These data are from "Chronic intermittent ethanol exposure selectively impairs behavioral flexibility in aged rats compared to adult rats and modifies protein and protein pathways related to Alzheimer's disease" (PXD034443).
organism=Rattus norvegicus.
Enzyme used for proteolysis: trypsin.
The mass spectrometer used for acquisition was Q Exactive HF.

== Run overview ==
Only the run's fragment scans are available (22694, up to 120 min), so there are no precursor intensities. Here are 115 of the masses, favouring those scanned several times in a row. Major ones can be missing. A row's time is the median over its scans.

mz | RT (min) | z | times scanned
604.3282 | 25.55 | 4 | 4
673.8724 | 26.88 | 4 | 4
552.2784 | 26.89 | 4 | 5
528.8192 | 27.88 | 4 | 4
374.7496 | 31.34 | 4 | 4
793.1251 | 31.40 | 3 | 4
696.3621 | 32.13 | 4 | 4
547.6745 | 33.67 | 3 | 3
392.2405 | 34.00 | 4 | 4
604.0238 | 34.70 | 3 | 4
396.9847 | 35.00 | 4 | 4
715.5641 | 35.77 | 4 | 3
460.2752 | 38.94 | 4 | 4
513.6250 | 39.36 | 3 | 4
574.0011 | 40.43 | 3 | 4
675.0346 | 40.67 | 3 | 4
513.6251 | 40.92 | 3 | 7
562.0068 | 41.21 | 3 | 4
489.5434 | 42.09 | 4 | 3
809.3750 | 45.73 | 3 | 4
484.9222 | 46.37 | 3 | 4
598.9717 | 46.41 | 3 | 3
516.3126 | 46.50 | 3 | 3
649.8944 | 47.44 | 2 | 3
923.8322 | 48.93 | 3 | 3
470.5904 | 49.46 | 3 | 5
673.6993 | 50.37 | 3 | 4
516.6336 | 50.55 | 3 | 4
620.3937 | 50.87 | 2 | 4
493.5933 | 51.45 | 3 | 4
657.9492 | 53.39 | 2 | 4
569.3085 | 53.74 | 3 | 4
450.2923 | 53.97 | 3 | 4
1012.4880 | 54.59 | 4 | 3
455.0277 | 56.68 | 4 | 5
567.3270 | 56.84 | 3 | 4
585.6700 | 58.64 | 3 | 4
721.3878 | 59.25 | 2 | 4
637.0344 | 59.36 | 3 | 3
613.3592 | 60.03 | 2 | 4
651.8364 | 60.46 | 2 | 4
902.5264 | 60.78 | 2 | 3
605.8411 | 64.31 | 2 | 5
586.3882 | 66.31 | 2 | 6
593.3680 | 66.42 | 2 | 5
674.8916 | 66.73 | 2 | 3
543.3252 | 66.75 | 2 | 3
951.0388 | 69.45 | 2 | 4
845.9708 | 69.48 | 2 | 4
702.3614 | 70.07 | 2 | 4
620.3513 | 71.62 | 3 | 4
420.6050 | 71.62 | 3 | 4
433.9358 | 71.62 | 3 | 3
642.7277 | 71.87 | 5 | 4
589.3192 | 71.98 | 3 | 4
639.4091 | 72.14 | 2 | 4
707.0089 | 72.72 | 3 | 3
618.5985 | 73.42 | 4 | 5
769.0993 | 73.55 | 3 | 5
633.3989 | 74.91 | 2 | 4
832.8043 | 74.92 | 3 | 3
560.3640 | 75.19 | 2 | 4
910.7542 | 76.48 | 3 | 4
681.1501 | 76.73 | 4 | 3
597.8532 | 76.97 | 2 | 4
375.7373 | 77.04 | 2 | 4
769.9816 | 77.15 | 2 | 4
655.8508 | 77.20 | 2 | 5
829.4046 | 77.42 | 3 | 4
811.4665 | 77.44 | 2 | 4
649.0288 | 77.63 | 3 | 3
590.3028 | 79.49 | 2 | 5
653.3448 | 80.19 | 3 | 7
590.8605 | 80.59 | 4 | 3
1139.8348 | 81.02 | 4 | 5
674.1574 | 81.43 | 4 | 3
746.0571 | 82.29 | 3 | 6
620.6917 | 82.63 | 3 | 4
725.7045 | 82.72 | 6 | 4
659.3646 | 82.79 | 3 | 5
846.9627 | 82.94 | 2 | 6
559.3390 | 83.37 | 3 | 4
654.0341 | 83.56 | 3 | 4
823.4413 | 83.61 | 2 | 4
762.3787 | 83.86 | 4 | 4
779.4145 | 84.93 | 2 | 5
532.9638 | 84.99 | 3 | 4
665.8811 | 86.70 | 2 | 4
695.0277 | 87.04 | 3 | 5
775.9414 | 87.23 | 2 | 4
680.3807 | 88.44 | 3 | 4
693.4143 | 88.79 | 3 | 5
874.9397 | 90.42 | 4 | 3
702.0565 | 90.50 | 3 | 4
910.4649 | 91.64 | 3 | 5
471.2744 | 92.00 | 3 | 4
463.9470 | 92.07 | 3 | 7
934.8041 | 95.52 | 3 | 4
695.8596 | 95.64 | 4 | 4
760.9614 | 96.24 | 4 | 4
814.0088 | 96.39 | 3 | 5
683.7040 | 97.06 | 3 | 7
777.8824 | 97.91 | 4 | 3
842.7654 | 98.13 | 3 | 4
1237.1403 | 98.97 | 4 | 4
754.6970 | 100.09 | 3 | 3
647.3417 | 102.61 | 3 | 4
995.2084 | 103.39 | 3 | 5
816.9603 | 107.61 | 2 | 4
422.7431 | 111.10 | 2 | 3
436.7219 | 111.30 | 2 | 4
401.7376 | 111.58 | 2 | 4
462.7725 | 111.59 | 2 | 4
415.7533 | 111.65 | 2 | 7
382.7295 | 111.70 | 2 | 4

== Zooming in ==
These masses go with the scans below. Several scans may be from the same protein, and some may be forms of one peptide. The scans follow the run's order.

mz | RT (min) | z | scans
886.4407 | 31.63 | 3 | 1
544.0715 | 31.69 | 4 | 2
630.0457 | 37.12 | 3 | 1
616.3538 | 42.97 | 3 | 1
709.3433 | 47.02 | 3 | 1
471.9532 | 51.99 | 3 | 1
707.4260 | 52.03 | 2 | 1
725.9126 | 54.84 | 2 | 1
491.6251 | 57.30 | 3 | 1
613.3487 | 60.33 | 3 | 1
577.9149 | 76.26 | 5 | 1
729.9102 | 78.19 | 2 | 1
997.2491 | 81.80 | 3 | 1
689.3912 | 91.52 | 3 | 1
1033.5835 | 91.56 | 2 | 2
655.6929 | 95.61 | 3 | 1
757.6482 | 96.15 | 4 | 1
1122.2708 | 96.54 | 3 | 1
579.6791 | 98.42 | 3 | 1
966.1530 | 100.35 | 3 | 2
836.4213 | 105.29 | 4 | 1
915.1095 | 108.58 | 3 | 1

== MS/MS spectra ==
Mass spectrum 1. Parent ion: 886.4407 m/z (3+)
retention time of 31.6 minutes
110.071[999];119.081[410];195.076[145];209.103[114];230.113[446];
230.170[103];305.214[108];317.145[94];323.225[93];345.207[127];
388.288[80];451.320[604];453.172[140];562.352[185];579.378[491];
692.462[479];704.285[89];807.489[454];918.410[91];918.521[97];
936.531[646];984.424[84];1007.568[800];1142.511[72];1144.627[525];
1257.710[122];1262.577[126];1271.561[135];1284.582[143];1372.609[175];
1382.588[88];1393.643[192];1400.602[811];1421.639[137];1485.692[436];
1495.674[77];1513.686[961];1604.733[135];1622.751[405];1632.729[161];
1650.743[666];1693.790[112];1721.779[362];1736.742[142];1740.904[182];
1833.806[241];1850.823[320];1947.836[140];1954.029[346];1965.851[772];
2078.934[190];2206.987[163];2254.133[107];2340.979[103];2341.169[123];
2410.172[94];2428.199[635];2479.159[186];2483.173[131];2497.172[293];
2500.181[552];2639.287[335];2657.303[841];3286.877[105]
What it could be:
1. TQSSGQDGRPQEELHAEDLQK[TMTpro] 99%
Peak labels:
mz,ion
110.071,immonium H
1513.686,b14
2657.303,precursor
1400.602,b13
1007.568,y6
1965.851,b18
1650.743,b15
936.531,y5
2428.199,y19
451.320,y1
1144.627,y7
579.378,y2
692.462,y3
807.489,y4
230.113,b2
1485.692,a14
1622.751,a15
1721.779,b16
1954.029,y14
1850.823,b17
1833.806,b17-NH3
2078.934,b19
562.352,y2-NH3
1740.904,y12
1372.609,a13
2206.987,b20
1632.729,b15-H2O
453.172,int. HAED
1947.836,b18-H2O
1271.561,b12
2341.169,y18
1257.710,y8
209.103,int. HA
1693.790,a16
305.214,cleaved tag
2254.133,y17
918.521,y5-H2O
317.145,b3
2410.172,y19-H2O
704.285,b7
1382.588,b13-H2O
1495.674,b14-H2O
1142.511,b11

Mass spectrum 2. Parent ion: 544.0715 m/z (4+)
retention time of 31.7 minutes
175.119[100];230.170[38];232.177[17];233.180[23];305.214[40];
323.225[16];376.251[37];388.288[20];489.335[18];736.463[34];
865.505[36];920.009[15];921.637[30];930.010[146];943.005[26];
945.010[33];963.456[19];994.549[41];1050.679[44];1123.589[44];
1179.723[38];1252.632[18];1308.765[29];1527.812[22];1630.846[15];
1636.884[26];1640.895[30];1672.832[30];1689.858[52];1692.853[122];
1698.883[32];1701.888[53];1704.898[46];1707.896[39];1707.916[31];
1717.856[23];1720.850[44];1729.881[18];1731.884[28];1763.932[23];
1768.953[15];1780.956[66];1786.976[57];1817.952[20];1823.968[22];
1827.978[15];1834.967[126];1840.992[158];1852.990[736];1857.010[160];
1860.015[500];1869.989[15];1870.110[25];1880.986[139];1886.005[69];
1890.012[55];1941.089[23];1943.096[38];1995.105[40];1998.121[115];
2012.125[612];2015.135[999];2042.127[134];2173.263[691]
What it could be:
1. [TMTpro]-ALK[TMTpro]EEEEK[TMTpro]ER 90%
Peak labels:
mz,ion
2173.263,precursor
175.119,y1
1123.589,y6
1050.679,b4
994.549,y5
305.214,cleaved tag
1179.723,b5
376.251,b1
865.505,y4
736.463,y3
921.637,b3
1308.765,b6
1870.110,b8
1252.632,y7
489.335,b2

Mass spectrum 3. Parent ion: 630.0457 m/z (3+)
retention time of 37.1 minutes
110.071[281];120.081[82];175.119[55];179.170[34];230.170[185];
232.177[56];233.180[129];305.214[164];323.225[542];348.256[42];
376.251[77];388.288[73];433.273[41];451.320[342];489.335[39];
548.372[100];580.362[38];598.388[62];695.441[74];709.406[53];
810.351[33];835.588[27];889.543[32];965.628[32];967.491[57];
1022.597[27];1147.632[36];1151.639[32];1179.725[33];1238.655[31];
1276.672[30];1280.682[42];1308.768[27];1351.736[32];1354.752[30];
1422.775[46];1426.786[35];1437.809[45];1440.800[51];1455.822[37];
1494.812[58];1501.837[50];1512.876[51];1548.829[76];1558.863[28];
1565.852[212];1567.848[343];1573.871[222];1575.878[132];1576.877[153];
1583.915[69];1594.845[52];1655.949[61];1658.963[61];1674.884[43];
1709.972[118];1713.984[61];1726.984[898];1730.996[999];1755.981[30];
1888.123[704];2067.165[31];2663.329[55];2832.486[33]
Compared with scan 2, the neutral mass is about 285.14 Da lighter. Recurring here: that scan's b1, b2, b5 and b6. Shifted by that mass: that scan's y3 to 451.320 (y1 here), y4 to 580.362 (y2 here), y5 to 709.406 (y3 here), y7 to 967.491 (y5 here).
What it could be:
1. [TMTpro]-ALK[TMTpro]EEEEK[TMTpro] 90%
Peak labels:
mz,ion
1888.123,precursor
451.320,y1
305.214,cleaved tag
376.251,b1
967.491,y5
709.406,y3
1512.876,y7
1437.809,b7
348.256,a1
489.335,b2
580.362,y2
1179.725,b5
1308.768,b6

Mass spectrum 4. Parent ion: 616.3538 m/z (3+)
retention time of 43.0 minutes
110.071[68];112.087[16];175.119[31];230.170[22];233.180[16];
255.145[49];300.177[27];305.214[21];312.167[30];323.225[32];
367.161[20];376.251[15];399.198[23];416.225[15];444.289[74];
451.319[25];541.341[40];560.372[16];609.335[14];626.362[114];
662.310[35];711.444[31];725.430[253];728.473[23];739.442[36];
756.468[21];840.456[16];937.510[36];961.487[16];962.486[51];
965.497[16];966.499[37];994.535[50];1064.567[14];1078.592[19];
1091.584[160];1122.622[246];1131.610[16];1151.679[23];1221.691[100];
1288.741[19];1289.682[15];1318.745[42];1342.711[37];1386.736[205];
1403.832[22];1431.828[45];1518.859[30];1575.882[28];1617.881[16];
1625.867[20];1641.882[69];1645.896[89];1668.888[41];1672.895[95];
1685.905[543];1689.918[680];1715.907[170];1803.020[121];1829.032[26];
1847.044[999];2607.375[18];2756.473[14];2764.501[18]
What it could be:
1. [TMTpro]-RPPTPGPDVPISGPR 99%
Peak labels:
mz,ion
1847.044,precursor
725.430,y7
1122.622,b8
1386.736,y14
1091.584,y11
626.362,y6
1221.691,b9
994.535,y10
255.145,y2-NH3
1431.828,b11
1318.745,b10
541.341,b2-NH3
937.510,y9
739.442,b4-NH3
175.119,y1
312.167,y3-NH3
1518.859,b12
1575.882,b13
399.198,y4-NH3
728.473,a4
1403.832,a11
756.468,b4
305.214,cleaved tag
367.161,int. PGPD
840.456,y8
112.087,immonium R-NH3
416.225,y4
1289.682,y13
609.335,y6-NH3

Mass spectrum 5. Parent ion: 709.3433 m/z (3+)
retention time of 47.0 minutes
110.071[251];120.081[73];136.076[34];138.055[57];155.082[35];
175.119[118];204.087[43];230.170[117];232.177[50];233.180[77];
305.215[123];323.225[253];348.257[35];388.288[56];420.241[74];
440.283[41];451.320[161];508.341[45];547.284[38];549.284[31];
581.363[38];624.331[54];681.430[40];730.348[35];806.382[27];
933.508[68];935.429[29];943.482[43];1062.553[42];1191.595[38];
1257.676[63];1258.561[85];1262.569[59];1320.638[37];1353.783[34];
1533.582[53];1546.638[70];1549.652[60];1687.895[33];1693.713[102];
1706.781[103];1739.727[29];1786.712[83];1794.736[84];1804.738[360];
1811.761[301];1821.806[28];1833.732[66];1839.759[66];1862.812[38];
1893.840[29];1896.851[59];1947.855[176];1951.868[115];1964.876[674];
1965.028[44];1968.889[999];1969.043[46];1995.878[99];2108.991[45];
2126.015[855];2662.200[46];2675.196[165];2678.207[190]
What it could be:
1. [TMTpro]-DEQEEEEAFNQK[TMTpro], carrying a sodium ion in place of a proton (+21.982 Da) at an undetermined site 40%
2. something unlisted 60%
Peak labels:
mz,ion
2126.015,precursor
451.320,y1
305.215,cleaved tag
1706.781,y11
420.241,b1
120.081,immonium F
1062.553,y6
1191.595,y7
1320.638,y8
549.284,b2
935.429,b5
806.382,b4

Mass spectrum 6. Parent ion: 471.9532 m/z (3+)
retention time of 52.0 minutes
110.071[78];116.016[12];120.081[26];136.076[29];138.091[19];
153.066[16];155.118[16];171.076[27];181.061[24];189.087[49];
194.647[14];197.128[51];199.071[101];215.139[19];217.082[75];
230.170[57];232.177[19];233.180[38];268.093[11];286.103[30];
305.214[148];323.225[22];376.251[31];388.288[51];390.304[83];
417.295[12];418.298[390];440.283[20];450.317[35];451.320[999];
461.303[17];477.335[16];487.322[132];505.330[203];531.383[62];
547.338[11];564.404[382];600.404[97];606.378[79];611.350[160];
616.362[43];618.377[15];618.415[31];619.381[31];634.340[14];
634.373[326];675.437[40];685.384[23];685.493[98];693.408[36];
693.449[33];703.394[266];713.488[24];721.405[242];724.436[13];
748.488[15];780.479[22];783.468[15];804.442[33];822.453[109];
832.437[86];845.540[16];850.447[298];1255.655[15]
What it could be:
1. [TMTpro]-LSESELK[TMTpro] 99%
Peak labels:
mz,ion
451.320,y1
418.298,b1
564.404,y2
634.373,b3
850.447,b5
703.394,b4-H2O
721.405,b4
505.330,b2
305.214,cleaved tag
487.322,b2-H2O
822.453,a5
199.071,int. SE-H2O
832.437,b5-H2O
390.304,a1
606.378,a3
217.082,int. SE
189.087,int. SE-CO
616.362,b3-H2O
675.437,y3-H2O
693.408,a4
693.449,y3
780.479,y4
477.335,a2

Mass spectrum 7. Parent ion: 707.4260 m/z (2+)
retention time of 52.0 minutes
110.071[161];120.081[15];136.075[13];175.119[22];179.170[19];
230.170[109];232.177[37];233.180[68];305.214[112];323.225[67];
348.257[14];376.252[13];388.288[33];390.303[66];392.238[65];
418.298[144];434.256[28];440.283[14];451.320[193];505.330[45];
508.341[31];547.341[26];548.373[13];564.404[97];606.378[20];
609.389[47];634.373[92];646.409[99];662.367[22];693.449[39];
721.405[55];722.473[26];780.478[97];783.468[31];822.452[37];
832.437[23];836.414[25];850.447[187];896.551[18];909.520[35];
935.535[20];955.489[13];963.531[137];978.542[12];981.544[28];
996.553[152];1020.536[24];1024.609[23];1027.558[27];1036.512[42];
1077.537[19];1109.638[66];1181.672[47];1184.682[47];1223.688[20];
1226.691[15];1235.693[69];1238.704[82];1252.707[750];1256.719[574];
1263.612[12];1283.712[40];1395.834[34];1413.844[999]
The same neutral mass as scan 6, at another charge and at about the same time. Recurring here: that scan's b2, b3, b4, b5, y1, y2, y3 and y4.
What it could be:
1. [TMTpro]-LSESELK[TMTpro] 99%
Peak labels:
mz,ion
1413.844,precursor
451.320,y1
850.447,b5
996.553,y6
418.298,b1
963.531,b6
305.214,cleaved tag
780.478,y4
564.404,y2
634.373,b3
390.303,a1
721.405,b4
505.330,b2
693.449,y3
822.452,a5
909.520,y5
832.437,b5-H2O
606.378,a3
935.535,a6
978.542,y6-H2O

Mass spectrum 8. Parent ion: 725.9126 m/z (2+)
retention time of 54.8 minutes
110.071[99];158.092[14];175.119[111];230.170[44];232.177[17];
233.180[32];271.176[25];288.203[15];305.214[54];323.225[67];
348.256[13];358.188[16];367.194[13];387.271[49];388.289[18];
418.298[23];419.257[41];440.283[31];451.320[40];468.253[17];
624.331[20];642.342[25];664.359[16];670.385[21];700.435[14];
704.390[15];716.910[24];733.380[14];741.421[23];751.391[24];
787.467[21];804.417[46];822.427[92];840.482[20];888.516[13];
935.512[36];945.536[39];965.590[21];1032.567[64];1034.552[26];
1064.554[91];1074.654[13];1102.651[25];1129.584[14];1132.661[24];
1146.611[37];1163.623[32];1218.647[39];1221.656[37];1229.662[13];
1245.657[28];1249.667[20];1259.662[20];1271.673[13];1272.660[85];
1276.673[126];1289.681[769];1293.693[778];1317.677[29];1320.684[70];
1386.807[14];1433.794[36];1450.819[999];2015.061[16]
What it could be:
1. [TMTpro]-NSGTSALEVLR 99%
Peak labels:
mz,ion
1450.819,precursor
175.119,y1
822.427,b6
1064.554,b8
1032.567,y10
305.214,cleaved tag
387.271,y3
804.417,b6-H2O
419.257,b1
945.536,y9
935.512,b7
1163.623,b9
271.176,y2-NH3
716.910,precursor-H2O++
751.391,b5
787.467,y7
664.359,b4
288.203,y2
158.092,y1-NH3
700.435,y6
733.380,b5-H2O
888.516,y8

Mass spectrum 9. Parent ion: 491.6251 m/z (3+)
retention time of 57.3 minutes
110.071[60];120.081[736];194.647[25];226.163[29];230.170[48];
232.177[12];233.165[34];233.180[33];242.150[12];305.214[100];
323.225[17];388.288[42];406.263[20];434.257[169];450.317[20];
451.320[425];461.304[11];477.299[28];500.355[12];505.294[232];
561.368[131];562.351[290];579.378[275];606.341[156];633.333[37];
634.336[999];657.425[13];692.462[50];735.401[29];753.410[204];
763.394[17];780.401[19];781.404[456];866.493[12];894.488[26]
What it could be:
1. [TMTpro]-EAEFLQK[TMTpro] 99%
Peak labels:
mz,ion
634.336,b3
120.081,immonium F
781.404,b4
451.320,y1
562.351,y2-NH3
579.378,y2
505.294,b2
753.410,a4
434.257,b1
606.341,a3
561.368,y2-H2O
305.214,cleaved tag
692.462,y3
226.163,y1++
477.299,a2
894.488,b5
406.263,a1
763.394,b4-H2O
866.493,a5
242.150,int. LQ

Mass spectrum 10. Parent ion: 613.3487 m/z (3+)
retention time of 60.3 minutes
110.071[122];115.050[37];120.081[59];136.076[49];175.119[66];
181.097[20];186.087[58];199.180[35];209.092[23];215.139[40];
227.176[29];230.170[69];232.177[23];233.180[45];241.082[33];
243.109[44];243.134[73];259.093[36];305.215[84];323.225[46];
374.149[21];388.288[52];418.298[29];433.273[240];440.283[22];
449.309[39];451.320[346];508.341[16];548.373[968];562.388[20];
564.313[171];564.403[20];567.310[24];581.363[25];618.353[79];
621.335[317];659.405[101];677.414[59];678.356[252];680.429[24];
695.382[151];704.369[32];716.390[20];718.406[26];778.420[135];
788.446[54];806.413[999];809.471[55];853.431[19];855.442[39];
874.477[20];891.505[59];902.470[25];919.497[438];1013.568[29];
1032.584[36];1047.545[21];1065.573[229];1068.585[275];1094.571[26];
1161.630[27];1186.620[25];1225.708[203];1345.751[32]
What it could be:
1. [TMTpro]-QMGGQLLEEPK[TMTpro] 99%
Peak labels:
mz,ion
806.413,b5
548.373,y2
919.497,b6
451.320,y1
621.335,b3
678.356,b4
433.273,b1
564.313,b2
778.420,a5
659.405,y3-H2O
305.215,cleaved tag
243.134,int. LE
891.505,a6
677.414,y3
186.087,int. GQ
788.446,y4-H2O
243.109,int. GGQ
215.139,int. LE-CO
115.050,int. GG
1032.584,b7
259.093,int. EE
199.180,int. LL-CO
241.082,int. EE-H2O
227.176,int. LL
1161.630,b8
902.470,b6-NH3
374.149,int. MGGQ

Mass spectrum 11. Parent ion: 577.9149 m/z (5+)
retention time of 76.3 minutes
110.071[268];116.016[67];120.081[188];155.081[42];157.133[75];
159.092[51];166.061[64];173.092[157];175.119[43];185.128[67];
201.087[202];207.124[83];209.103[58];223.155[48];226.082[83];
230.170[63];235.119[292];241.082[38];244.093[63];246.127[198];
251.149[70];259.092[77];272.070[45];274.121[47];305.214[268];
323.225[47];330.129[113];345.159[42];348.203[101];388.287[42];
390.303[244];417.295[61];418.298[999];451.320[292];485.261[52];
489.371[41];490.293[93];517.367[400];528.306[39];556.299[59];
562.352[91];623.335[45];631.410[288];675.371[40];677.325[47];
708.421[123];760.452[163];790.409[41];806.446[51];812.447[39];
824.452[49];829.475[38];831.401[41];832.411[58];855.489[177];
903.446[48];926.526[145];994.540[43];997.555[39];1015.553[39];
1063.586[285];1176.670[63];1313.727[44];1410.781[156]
What it could be:
1. [TMTpro]-LVNEC[Carbamidomethyl]LAEELPHIHAFEQK[TMTpro] 99%
Peak labels:
mz,ion
418.298,b1
517.367,b2
451.320,y1
235.119,int. PH
631.410,b3
1063.586,y6
110.071,immonium H
305.214,cleaved tag
390.303,a1
201.087,int. AE
246.127,int. C[Carbamidomethyl]L-CO
120.081,immonium F
855.489,y4
760.452,b4
173.092,int. AE-CO
1410.781,y9
926.526,y5
708.421,y3
330.129,int. AEE
348.203,int. LPH
562.352,y2-NH3
226.082,int. NE-H2O
207.124,int. PH-CO
259.092,int. EE
157.133,int. LA-CO
251.149,int. HI
185.128,int. LA
1176.670,y7
244.093,int. NE
556.299,int. PHIHA
209.103,int. HA
485.261,int. PHIH
223.155,int. HI-CO
274.121,int. C[Carbamidomethyl]L
1313.727,y8
345.159,int. C[Carbamidomethyl]LA
489.371,a2
1015.553,b6-H2O
241.082,int. EE-H2O

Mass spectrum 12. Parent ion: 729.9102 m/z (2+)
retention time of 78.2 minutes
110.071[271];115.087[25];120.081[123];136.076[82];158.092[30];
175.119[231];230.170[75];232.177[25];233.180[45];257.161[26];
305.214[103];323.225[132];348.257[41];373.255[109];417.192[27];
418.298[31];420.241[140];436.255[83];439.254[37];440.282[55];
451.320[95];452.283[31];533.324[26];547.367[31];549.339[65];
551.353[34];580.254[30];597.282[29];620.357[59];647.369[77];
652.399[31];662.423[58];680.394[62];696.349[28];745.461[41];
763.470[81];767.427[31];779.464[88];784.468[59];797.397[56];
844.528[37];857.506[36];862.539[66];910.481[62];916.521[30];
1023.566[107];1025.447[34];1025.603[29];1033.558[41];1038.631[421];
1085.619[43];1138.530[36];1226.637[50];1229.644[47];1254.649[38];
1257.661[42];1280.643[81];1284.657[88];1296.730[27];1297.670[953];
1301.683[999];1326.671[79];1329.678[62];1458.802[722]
What it could be:
1. [TMTpro]-MLLTVYC[Carbamidomethyl]VR 90%
2. [TMTpro]-MLITVYC[Carbamidomethyl]VR 10%
Mass alone cannot separate the I and L versions.
Peak labels under the best match:
mz,ion
175.119,y1
1023.566,y8
305.214,cleaved tag
436.255,b1
136.076,immonium Y
763.470,b4
862.539,b5
549.339,b2
910.481,y7
662.423,b3
797.397,y6
745.461,b4-H2O
844.528,b5-H2O
158.092,y1-NH3
580.254,y4-NH3
597.282,y4
1025.603,b6
696.349,y5
417.192,y3-NH3
257.161,y2-NH3

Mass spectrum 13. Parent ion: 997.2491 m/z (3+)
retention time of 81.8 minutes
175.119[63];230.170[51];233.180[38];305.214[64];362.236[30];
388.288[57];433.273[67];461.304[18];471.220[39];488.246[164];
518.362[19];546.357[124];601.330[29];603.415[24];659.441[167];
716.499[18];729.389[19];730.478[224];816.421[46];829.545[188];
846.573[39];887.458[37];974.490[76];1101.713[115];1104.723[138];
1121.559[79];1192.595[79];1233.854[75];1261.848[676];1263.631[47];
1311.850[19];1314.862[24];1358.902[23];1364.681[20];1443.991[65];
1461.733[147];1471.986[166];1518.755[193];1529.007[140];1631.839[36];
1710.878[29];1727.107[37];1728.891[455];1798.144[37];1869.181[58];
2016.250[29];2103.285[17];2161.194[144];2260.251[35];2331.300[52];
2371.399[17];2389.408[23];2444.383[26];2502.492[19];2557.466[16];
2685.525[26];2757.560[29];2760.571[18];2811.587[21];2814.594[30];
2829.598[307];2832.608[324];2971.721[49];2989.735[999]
What it could be:
1. [TMTpro]-GALLAVK[TMTpro]PLGPTAAFSASQIPSER 99%
Peak labels:
mz,ion
2989.735,precursor
1261.848,b7
1728.891,y17
730.478,b5
1518.755,y15
829.545,b6
659.441,b4
1471.986,b9
488.246,y4
1461.733,y14
2161.194,y18
1529.007,b10
546.357,b3
1121.559,y10
1192.595,y11
974.490,y9
1233.854,a7
433.273,b2
1443.991,a9
305.214,cleaved tag
175.119,y1
1869.181,b14
2331.300,y20
1263.631,y12
816.421,y7
471.220,y4-NH3
1798.144,b13
887.458,y8
1727.107,b12
1631.839,y16
2260.251,y19
362.236,b1
2016.250,b15
1710.878,y17-H2O
601.330,y5
2444.383,y21
603.415,int. AVK[TMTpro]
2389.408,b19
1358.902,b8
1364.681,y13
2502.492,b20
729.389,y6
518.362,a3
716.499,int. LAVK[TMTpro]
2371.399,b19-H2O
2103.285,b16
2557.466,y22

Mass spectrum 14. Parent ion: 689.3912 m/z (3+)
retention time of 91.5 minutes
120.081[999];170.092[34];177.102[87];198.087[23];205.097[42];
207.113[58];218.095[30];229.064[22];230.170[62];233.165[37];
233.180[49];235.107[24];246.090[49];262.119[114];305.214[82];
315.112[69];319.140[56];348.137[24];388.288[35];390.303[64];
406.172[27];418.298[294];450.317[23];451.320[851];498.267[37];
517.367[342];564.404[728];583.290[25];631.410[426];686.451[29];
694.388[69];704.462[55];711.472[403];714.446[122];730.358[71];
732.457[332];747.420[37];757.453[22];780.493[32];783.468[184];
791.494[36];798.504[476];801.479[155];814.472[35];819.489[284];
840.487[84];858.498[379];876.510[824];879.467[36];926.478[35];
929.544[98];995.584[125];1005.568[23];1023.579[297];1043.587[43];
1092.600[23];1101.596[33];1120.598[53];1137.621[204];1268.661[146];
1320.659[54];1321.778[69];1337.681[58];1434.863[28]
What it could be:
1. [TMTpro]-LVNTSGFNMSFLK[TMTpro] 99%
Peak labels:
mz,ion
120.081,immonium F
451.320,y1
876.510,b6
564.404,y2
798.504,y4
631.410,b3
711.472,y3
858.498,b6-H2O
517.367,b2
732.457,b4
1023.579,b7
418.298,b1
819.489,b5
1137.621,b8
801.479,b5-H2O
1268.661,b9
995.584,a7
714.446,b4-H2O
262.119,int. FN
929.544,y5
177.102,int. GF-CO
305.214,cleaved tag
390.303,a1
207.113,int. SF-CO
1337.681,b10-H2O
319.140,int. GFN
704.462,a4
1120.598,b8-NH3
246.090,int. NM
1043.587,y6
205.097,int. GF
791.494,a5
780.493,y4-H2O
218.095,int. NM-CO
406.172,int. SGFN
235.107,int. SF
1005.568,b7-H2O

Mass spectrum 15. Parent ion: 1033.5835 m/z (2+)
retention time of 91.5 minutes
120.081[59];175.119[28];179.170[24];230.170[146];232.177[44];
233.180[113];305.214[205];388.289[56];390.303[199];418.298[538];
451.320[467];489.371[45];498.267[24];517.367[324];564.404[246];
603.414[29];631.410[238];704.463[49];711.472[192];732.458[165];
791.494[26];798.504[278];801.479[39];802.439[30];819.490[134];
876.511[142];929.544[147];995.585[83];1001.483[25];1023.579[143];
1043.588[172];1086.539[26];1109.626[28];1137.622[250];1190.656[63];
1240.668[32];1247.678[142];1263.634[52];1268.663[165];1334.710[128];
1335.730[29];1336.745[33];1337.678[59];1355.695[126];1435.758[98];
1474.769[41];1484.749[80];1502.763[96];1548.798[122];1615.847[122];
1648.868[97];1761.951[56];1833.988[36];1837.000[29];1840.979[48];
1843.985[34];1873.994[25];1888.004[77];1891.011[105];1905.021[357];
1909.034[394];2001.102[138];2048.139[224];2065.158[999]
Same neutral mass as scan 14, in a different charge state and at about the same time. Recurring here: scan 14's b8, b9, y1, y2, y3, y4, y5 and y6.
What it could be:
1. [TMTpro]-LVNTSGFNMSFLK[TMTpro] 99%
Peak labels:
mz,ion
418.298,b1
451.320,y1
517.367,b2
798.504,y4
1137.622,b8
564.404,y2
631.410,b3
305.214,cleaved tag
390.303,a1
711.472,y3
1043.588,y6
732.458,b4
1268.663,b9
929.544,y5
1023.579,b7
1247.678,y8
876.511,b6
819.490,b5
1334.710,y9
1355.695,b10
1615.847,b12
1435.758,y10
1648.868,y12
1502.763,b11
995.585,a7
1484.749,b11-H2O
1190.656,y7
1337.678,b10-H2O
120.081,immonium F
704.463,a4
489.371,a2
1474.769,a11
801.479,b5-H2O
1240.668,a9
603.414,a3
1109.626,a8
791.494,a5

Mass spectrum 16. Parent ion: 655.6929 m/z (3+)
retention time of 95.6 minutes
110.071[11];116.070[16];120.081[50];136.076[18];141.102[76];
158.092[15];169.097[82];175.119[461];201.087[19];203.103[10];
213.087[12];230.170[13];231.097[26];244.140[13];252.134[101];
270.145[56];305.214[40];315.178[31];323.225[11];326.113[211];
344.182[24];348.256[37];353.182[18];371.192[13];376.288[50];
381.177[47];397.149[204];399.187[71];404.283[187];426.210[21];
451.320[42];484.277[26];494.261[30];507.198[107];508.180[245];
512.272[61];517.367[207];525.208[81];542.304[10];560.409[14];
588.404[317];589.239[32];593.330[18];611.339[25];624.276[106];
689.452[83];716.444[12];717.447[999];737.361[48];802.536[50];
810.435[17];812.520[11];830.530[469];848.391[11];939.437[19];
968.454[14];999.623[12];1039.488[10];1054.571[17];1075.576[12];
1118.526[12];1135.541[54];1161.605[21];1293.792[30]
What it could be:
1. [TMTpro]-VLAELPATELVQAC[Trioxidation]R 90%
Peak labels:
mz,ion
717.447,b4
830.530,b5
175.119,y1
588.404,b3
508.180,y4-NH3
326.113,y2
517.367,b2
397.149,y3
404.283,b1
507.198,y4-H2O
624.276,y5
252.134,int. PAT-H2O
689.452,a4
169.097,int. PA
525.208,y4
141.102,int. PA-CO
399.187,int. PATE
512.272,int. PATEL
270.145,int. PAT
1135.541,y10
802.536,a5
376.288,a1
737.361,y6
305.214,cleaved tag
231.097,int. TE
611.339,int. PATELV
344.182,int. TEL
201.087,int. AE
158.092,y1-NH3
560.409,a3
213.087,int. TE-H2O
812.520,b5-H2O
848.391,y7-H2O
203.103,int. TE-CO

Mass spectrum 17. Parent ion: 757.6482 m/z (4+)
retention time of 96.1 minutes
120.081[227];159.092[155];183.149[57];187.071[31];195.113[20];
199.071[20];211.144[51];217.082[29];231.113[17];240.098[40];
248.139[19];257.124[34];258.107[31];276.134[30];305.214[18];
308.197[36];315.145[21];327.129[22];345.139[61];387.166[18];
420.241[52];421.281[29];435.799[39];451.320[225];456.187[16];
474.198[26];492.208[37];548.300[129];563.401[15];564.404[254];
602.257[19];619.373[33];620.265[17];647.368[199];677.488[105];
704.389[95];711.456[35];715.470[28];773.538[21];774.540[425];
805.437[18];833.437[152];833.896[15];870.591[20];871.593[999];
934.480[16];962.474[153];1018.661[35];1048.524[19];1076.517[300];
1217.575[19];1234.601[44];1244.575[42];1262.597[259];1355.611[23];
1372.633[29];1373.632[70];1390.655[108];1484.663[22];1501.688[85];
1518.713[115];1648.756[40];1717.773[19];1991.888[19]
What it could be:
1. [TMTpro]-DQVGEENWQQFSEQFPPLLK[TMTpro] 99%
Peak labels:
mz,ion
871.593,y5
774.540,y4
1076.517,b7
1262.597,b8
564.404,y2
120.081,immonium F
451.320,y1
647.368,b3
159.092,immonium W
962.474,b6
833.437,b5
548.300,b2
1518.713,b10
1390.655,b9
677.488,y3
704.389,b4
1501.688,b10-NH3
1373.632,b9-NH3
345.139,int. SEQ
183.149,int. PL-CO
420.241,b1
211.144,int. PL
1234.601,a8
1244.575,b8-H2O
240.098,int. EQ-H2O
1648.756,b11-NH3
492.208,int. QFSE
308.197,int. PPL
1018.661,y6
257.124,int. QQ
619.373,a3
258.107,int. EQ
187.071,int. GE
276.134,int. QF
1372.633,b9-H2O
217.082,int. SE
421.281,int. PPLL
327.129,int. SEQ-H2O
315.145,int. WQ
199.071,int. SE-H2O
195.113,int. PP
248.139,int. QF-CO
1048.524,a7
1991.888,b14-H2O
305.214,cleaved tag
805.437,a5
934.480,a6

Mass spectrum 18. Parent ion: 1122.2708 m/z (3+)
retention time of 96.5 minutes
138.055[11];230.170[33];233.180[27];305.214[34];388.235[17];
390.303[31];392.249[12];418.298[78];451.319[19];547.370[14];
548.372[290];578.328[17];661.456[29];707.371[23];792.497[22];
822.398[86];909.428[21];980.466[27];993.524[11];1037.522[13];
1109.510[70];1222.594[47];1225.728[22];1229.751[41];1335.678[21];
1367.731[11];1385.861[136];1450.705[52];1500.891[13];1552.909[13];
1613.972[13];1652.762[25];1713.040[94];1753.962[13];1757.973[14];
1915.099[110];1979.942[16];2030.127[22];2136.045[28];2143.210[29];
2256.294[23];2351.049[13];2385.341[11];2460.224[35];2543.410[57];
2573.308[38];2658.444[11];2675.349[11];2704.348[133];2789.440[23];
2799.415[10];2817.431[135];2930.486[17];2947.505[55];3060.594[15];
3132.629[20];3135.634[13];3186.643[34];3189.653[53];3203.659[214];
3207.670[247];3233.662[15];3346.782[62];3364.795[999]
What it could be:
1. [TMTpro]-IC[Carbamidomethyl]EDSAEILDSDVLDRPLNIMIPK[TMTpro] 99%
Peak labels:
mz,ion
3364.795,precursor
548.372,y2
1385.861,y9
2817.431,b22
2704.348,b21
1915.099,y14
1713.040,y12
822.398,b4
418.298,b1
1109.510,b7
2543.410,y20
2947.505,y23
1450.705,b10
1222.594,b8
1229.751,y8
2573.308,b20
2460.224,b19
305.214,cleaved tag
390.303,a1
661.456,y3
2143.210,y16
2136.045,b16
980.466,b6
1652.762,b12
707.371,b3
2256.294,y17
2789.440,a22
2030.127,y15
792.497,y4
909.428,b5
1335.678,b9
451.319,y1
2930.486,y23-NH3
578.328,b2
388.235,y4-NH3++
1979.942,b15
1613.972,y11
1500.891,y10
2658.444,y21
2385.341,y18
2799.415,b22-H2O

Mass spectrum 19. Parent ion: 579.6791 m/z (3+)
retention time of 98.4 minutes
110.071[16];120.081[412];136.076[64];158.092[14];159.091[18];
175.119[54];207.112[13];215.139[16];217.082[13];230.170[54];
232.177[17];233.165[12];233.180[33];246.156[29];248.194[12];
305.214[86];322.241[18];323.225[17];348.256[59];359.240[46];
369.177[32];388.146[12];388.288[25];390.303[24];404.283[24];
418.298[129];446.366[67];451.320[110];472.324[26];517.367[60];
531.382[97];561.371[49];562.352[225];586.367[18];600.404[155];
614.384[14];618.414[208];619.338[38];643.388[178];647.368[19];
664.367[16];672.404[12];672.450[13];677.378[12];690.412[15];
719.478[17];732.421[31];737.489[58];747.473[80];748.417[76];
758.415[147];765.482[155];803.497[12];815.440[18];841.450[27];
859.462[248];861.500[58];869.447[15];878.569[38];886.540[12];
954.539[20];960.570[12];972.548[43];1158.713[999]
What it could be:
1. [TMTpro]-LISFLTDGNIIAR 99%
Peak labels:
mz,ion
120.081,immonium F
859.462,y8
618.414,b3
643.388,y6
765.482,b4
600.404,b3-H2O
758.415,y7
418.298,b1
531.382,b2
305.214,cleaved tag
747.473,b4-H2O
737.489,a4
175.119,y1
359.240,y3
972.548,y9
878.569,b5
246.156,y2
841.450,y8-H2O
472.324,y4
390.303,a1
954.539,y9-H2O
586.367,y5
215.139,int. LT
158.092,y1-NH3
217.082,int. TD
388.146,int. TDGN

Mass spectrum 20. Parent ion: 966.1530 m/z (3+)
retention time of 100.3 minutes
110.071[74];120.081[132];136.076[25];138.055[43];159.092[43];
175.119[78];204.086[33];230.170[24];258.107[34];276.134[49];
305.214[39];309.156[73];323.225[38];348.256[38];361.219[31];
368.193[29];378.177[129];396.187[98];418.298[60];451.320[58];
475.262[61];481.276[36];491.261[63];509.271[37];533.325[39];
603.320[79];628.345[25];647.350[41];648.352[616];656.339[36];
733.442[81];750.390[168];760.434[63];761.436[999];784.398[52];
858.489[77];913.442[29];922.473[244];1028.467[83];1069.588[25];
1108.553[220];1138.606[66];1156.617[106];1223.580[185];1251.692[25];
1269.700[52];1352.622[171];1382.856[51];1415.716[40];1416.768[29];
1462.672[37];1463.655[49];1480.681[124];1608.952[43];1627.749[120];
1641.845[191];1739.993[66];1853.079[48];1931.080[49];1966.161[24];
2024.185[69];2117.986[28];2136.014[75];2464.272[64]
What it could be:
1. [TMTpro]-LDDIPPNSLFQEDWTAFQNSVR 99%
Peak labels:
mz,ion
761.436,b4
648.352,b3
922.473,y8
1108.553,y9
1223.580,y10
1352.622,y11
750.390,y6
120.081,immonium F
1480.681,y12
1627.749,y13
1156.617,b8
396.187,int. PPNS
733.442,a4
603.320,y5
175.119,y1
858.489,b5
2136.014,y18
309.156,int. PPN
1138.606,b8-H2O
475.262,y4
418.298,b1
1269.700,b9
1463.655,y12-NH3
276.134,int. FQ
159.092,immonium W
533.325,b2
305.214,cleaved tag
1462.672,y12-H2O
509.271,int. PPNSL
656.339,int. PPNSLF
258.107,int. QE
361.219,y3
1416.768,b10
2117.986,y18-H2O
1251.692,b9-H2O
1069.588,b7

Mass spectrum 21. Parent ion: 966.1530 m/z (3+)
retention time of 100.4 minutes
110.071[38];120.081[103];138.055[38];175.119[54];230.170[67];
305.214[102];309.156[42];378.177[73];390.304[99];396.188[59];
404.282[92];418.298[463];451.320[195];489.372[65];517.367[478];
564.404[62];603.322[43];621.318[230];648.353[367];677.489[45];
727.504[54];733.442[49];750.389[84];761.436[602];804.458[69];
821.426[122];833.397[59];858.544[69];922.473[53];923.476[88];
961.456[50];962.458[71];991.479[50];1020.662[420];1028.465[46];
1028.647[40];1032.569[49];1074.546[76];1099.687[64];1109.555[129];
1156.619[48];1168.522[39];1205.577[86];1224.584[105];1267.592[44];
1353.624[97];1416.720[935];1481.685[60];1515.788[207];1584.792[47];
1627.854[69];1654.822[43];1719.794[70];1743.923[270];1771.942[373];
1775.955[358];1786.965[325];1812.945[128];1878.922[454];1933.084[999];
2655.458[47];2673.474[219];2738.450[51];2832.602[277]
Same precursor as scan 20 and at about the same time. Shared peaks include that scan's b1, b3, b4, b8, y1, y5, y6 and y8.
What it could be:
1. [TMTpro]-LDDIPPNSLFQEDWTAFQNSVR 90%
Peak labels:
mz,ion
761.436,b4
418.298,b1
648.353,b3
821.426,y7
120.081,immonium F
305.214,cleaved tag
390.304,a1
1205.577,y10-H2O
750.389,y6
962.458,y16-H2O++
396.188,int. PPNS
175.119,y1
922.473,y8
733.442,a4
1156.619,b8
603.322,y5
309.156,int. PPN

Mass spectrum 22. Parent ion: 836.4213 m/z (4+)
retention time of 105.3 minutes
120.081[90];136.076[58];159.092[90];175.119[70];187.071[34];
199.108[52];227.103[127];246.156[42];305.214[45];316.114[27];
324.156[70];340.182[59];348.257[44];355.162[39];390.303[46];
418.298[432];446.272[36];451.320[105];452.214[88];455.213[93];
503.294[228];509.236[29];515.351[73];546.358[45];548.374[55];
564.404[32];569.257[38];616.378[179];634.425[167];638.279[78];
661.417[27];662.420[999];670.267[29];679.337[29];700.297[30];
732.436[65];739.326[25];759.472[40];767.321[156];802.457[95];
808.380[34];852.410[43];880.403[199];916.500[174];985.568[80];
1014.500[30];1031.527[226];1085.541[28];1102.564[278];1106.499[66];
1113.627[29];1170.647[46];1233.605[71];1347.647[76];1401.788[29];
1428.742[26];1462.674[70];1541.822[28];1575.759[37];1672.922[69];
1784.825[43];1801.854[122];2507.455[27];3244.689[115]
What it could be:
1. [TMTpro]-LPFPPEQGEELPELDNMADNWLGSIAR 99%
Peak labels:
mz,ion
662.420,b3
418.298,b1
1102.564,y10
503.294,y5
1031.527,y9
616.378,y6
916.500,y8
634.425,a3
227.103,int. PE
1801.854,y16
802.457,y7
455.213,int. PELD
159.092,immonium W
120.081,immonium F
452.214,int. PPEQ
985.568,b6
638.279,int. PPEQGE
1347.647,y12
515.351,b2
1233.605,y11
1462.674,y13
324.156,int. PPE
175.119,y1
199.108,int. PE-CO
390.303,a1
1170.647,b8
305.214,cleaved tag
1784.825,y16-NH3
246.156,y2
759.472,b4
355.162,int. PEQ
569.257,int. PELDN
1575.759,y14
446.272,y4
187.071,int. GE
700.297,int. PELDNM
1014.500,y9-NH3
509.236,int. PPEQG
1113.627,b7
670.267,int. PEQGEE
1085.541,y10-NH3
1541.822,b11
316.114,int. GEE
1428.742,b10

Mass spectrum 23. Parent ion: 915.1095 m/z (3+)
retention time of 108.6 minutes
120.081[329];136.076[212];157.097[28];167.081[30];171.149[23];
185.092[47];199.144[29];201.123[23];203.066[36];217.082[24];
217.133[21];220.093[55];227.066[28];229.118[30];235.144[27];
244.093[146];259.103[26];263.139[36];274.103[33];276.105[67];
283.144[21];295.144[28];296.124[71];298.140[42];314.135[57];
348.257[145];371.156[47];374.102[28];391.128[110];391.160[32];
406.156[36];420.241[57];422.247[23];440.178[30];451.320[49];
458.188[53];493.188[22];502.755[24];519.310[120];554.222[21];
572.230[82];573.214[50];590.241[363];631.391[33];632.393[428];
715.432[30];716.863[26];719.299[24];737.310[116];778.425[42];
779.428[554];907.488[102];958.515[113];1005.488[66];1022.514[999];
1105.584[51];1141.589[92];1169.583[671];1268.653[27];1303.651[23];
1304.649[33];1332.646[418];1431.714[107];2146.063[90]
What it could be:
1. [TMTpro]-DVLM[Oxidation]QDFYVVESIFFPSEGSN 99%
Peak labels:
mz,ion
1022.514,b6
1169.583,b7
779.428,b4
632.393,b3
1332.646,b8
590.241,y6
120.081,immonium F
136.076,immonium Y
244.093,int. QD
519.310,b2
737.310,y7
958.515,b6-CH4SO
391.128,int. M[Oxidation]QD
1431.714,b9
907.488,b5
1141.589,a7
572.230,y6-H2O
296.124,int. PSE-H2O
1005.488,b6-NH3
314.135,int. PSE
420.241,b1
220.093,y2
458.188,int. PSEGS
1105.584,b7-CH4SO
573.214,y6-NH3
185.092,int. PS
371.156,int. PSEG
203.066,y2-NH3
263.139,int. YV
406.156,y4
274.103,int. SEG
1304.649,a8
391.160,int. QDF
229.118,int. VE
715.432,b4-CH4SO
167.081,int. PS-H2O
199.144,int. VV
157.097,int. PS-CO
295.144,int. FF
235.144,int. YV-CO
1268.653,b8-CH4SO
259.103,y3-H2O
719.299,y7-H2O
217.082,int. ES
201.123,int. SI
171.149,int. VV-CO
493.188,y5
554.222,int. QDFY

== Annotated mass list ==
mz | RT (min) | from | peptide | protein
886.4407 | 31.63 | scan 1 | TQSSGQDGRPQEELHAEDLQK[TMTpro] | Pip5k1c
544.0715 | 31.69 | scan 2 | [TMTpro]-ALK[TMTpro]EEEEK[TMTpro]ER | Rrm1
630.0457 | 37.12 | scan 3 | [TMTpro]-ALK[TMTpro]EEEEK[TMTpro] | Rrm1
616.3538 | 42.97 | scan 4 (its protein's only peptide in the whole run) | [TMTpro]-RPPTPGPDVPISGPR | Prr36 (rests on one peptide)
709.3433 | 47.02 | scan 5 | [TMTpro]-DEQEEEEAFNQK[TMTpro], carrying a sodium ion in place of a proton (+21.982 Da) at an undetermined site (only a guess) | Cacna1e, if the peptide is right
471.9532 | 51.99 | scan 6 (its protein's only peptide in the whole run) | [TMTpro]-LSESELK[TMTpro] | Tmod3 (rests on one peptide)
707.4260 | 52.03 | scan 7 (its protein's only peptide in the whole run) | [TMTpro]-LSESELK[TMTpro] | Tmod3 (rests on one peptide)
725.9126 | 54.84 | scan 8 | [TMTpro]-NSGTSALEVLR | Cacna1e
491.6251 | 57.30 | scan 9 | [TMTpro]-EAEFLQK[TMTpro] | Pip5k1c (or a close relative)
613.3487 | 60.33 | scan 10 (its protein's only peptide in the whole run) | [TMTpro]-QMGGQLLEEPK[TMTpro] | Unc5c (rests on one peptide)
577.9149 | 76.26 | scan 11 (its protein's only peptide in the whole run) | [TMTpro]-LVNEC[Carbamidomethyl]LAEELPHIHAFEQK[TMTpro] | Bola2 (rests on one peptide)
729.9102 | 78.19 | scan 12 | [TMTpro]-MLLTVYC[Carbamidomethyl]VR | Ddi2
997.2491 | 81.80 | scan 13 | [TMTpro]-GALLAVK[TMTpro]PLGPTAAFSASQIPSER | Pip5k1c
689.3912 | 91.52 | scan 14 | [TMTpro]-LVNTSGFNMSFLK[TMTpro] | Cacna1e
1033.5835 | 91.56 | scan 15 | [TMTpro]-LVNTSGFNMSFLK[TMTpro] | Cacna1e
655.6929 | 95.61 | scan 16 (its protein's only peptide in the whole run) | [TMTpro]-VLAELPATELVQAC[Trioxidation]R | Fbxo2 (rests on one peptide)
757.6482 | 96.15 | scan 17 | [TMTpro]-DQVGEENWQQFSEQFPPLLK[TMTpro] | a variant or close relative of Tnpo1
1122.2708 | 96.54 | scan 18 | [TMTpro]-IC[Carbamidomethyl]EDSAEILDSDVLDRPLNIMIPK[TMTpro] | Tnpo1
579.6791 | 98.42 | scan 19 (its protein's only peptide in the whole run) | [TMTpro]-LISFLTDGNIIAR | Samd9l (rests on one peptide)
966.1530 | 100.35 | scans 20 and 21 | [TMTpro]-LDDIPPNSLFQEDWTAFQNSVR | Cog7
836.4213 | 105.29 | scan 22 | [TMTpro]-LPFPPEQGEELPELDNMADNWLGSIAR | Cog7
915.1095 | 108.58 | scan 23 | [TMTpro]-DVLM[Oxidation]QDFYVVESIFFPSEGSN | Pip5k1c (or a close relative)

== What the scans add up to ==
- Scans 1, 9, 13 and 23: 4 peptides of Phosphatidylinositol 4-phosphate 5-kinase type-1 gamma (Pip5k1c, Q5I6B8). These scans cover residues 101-121, 194-200, 460-483 and 552-572 of its 688 residues. 2 of the peptides could also come from a close relative.
- Scans 2 and 3: 2 peptides of Ribonucleoside-diphosphate reductase (Rrm1, A0A8I5Y915). These scans cover residues 767-776 of its 796 residues.
- Scans 8, 14 and 15: 2 peptides of Voltage-dependent R-type calcium channel subunit alpha-1E (Cacna1e, Q07652). These scans cover residues 352-362 and 1516-1528 of its 2222 residues. Scan 5 may belong here too.
- Scans 17 and 18: 2 peptides of Transportin-1 (Tnpo1, F1LQP9) or of its close relatives.
- Scans 20, 21 and 22: 2 peptides of Conserved oligomeric Golgi complex subunit 7 (Cog7, Q3T1G7). These scans cover residues 449-470 and 661-687 of its 770 residues.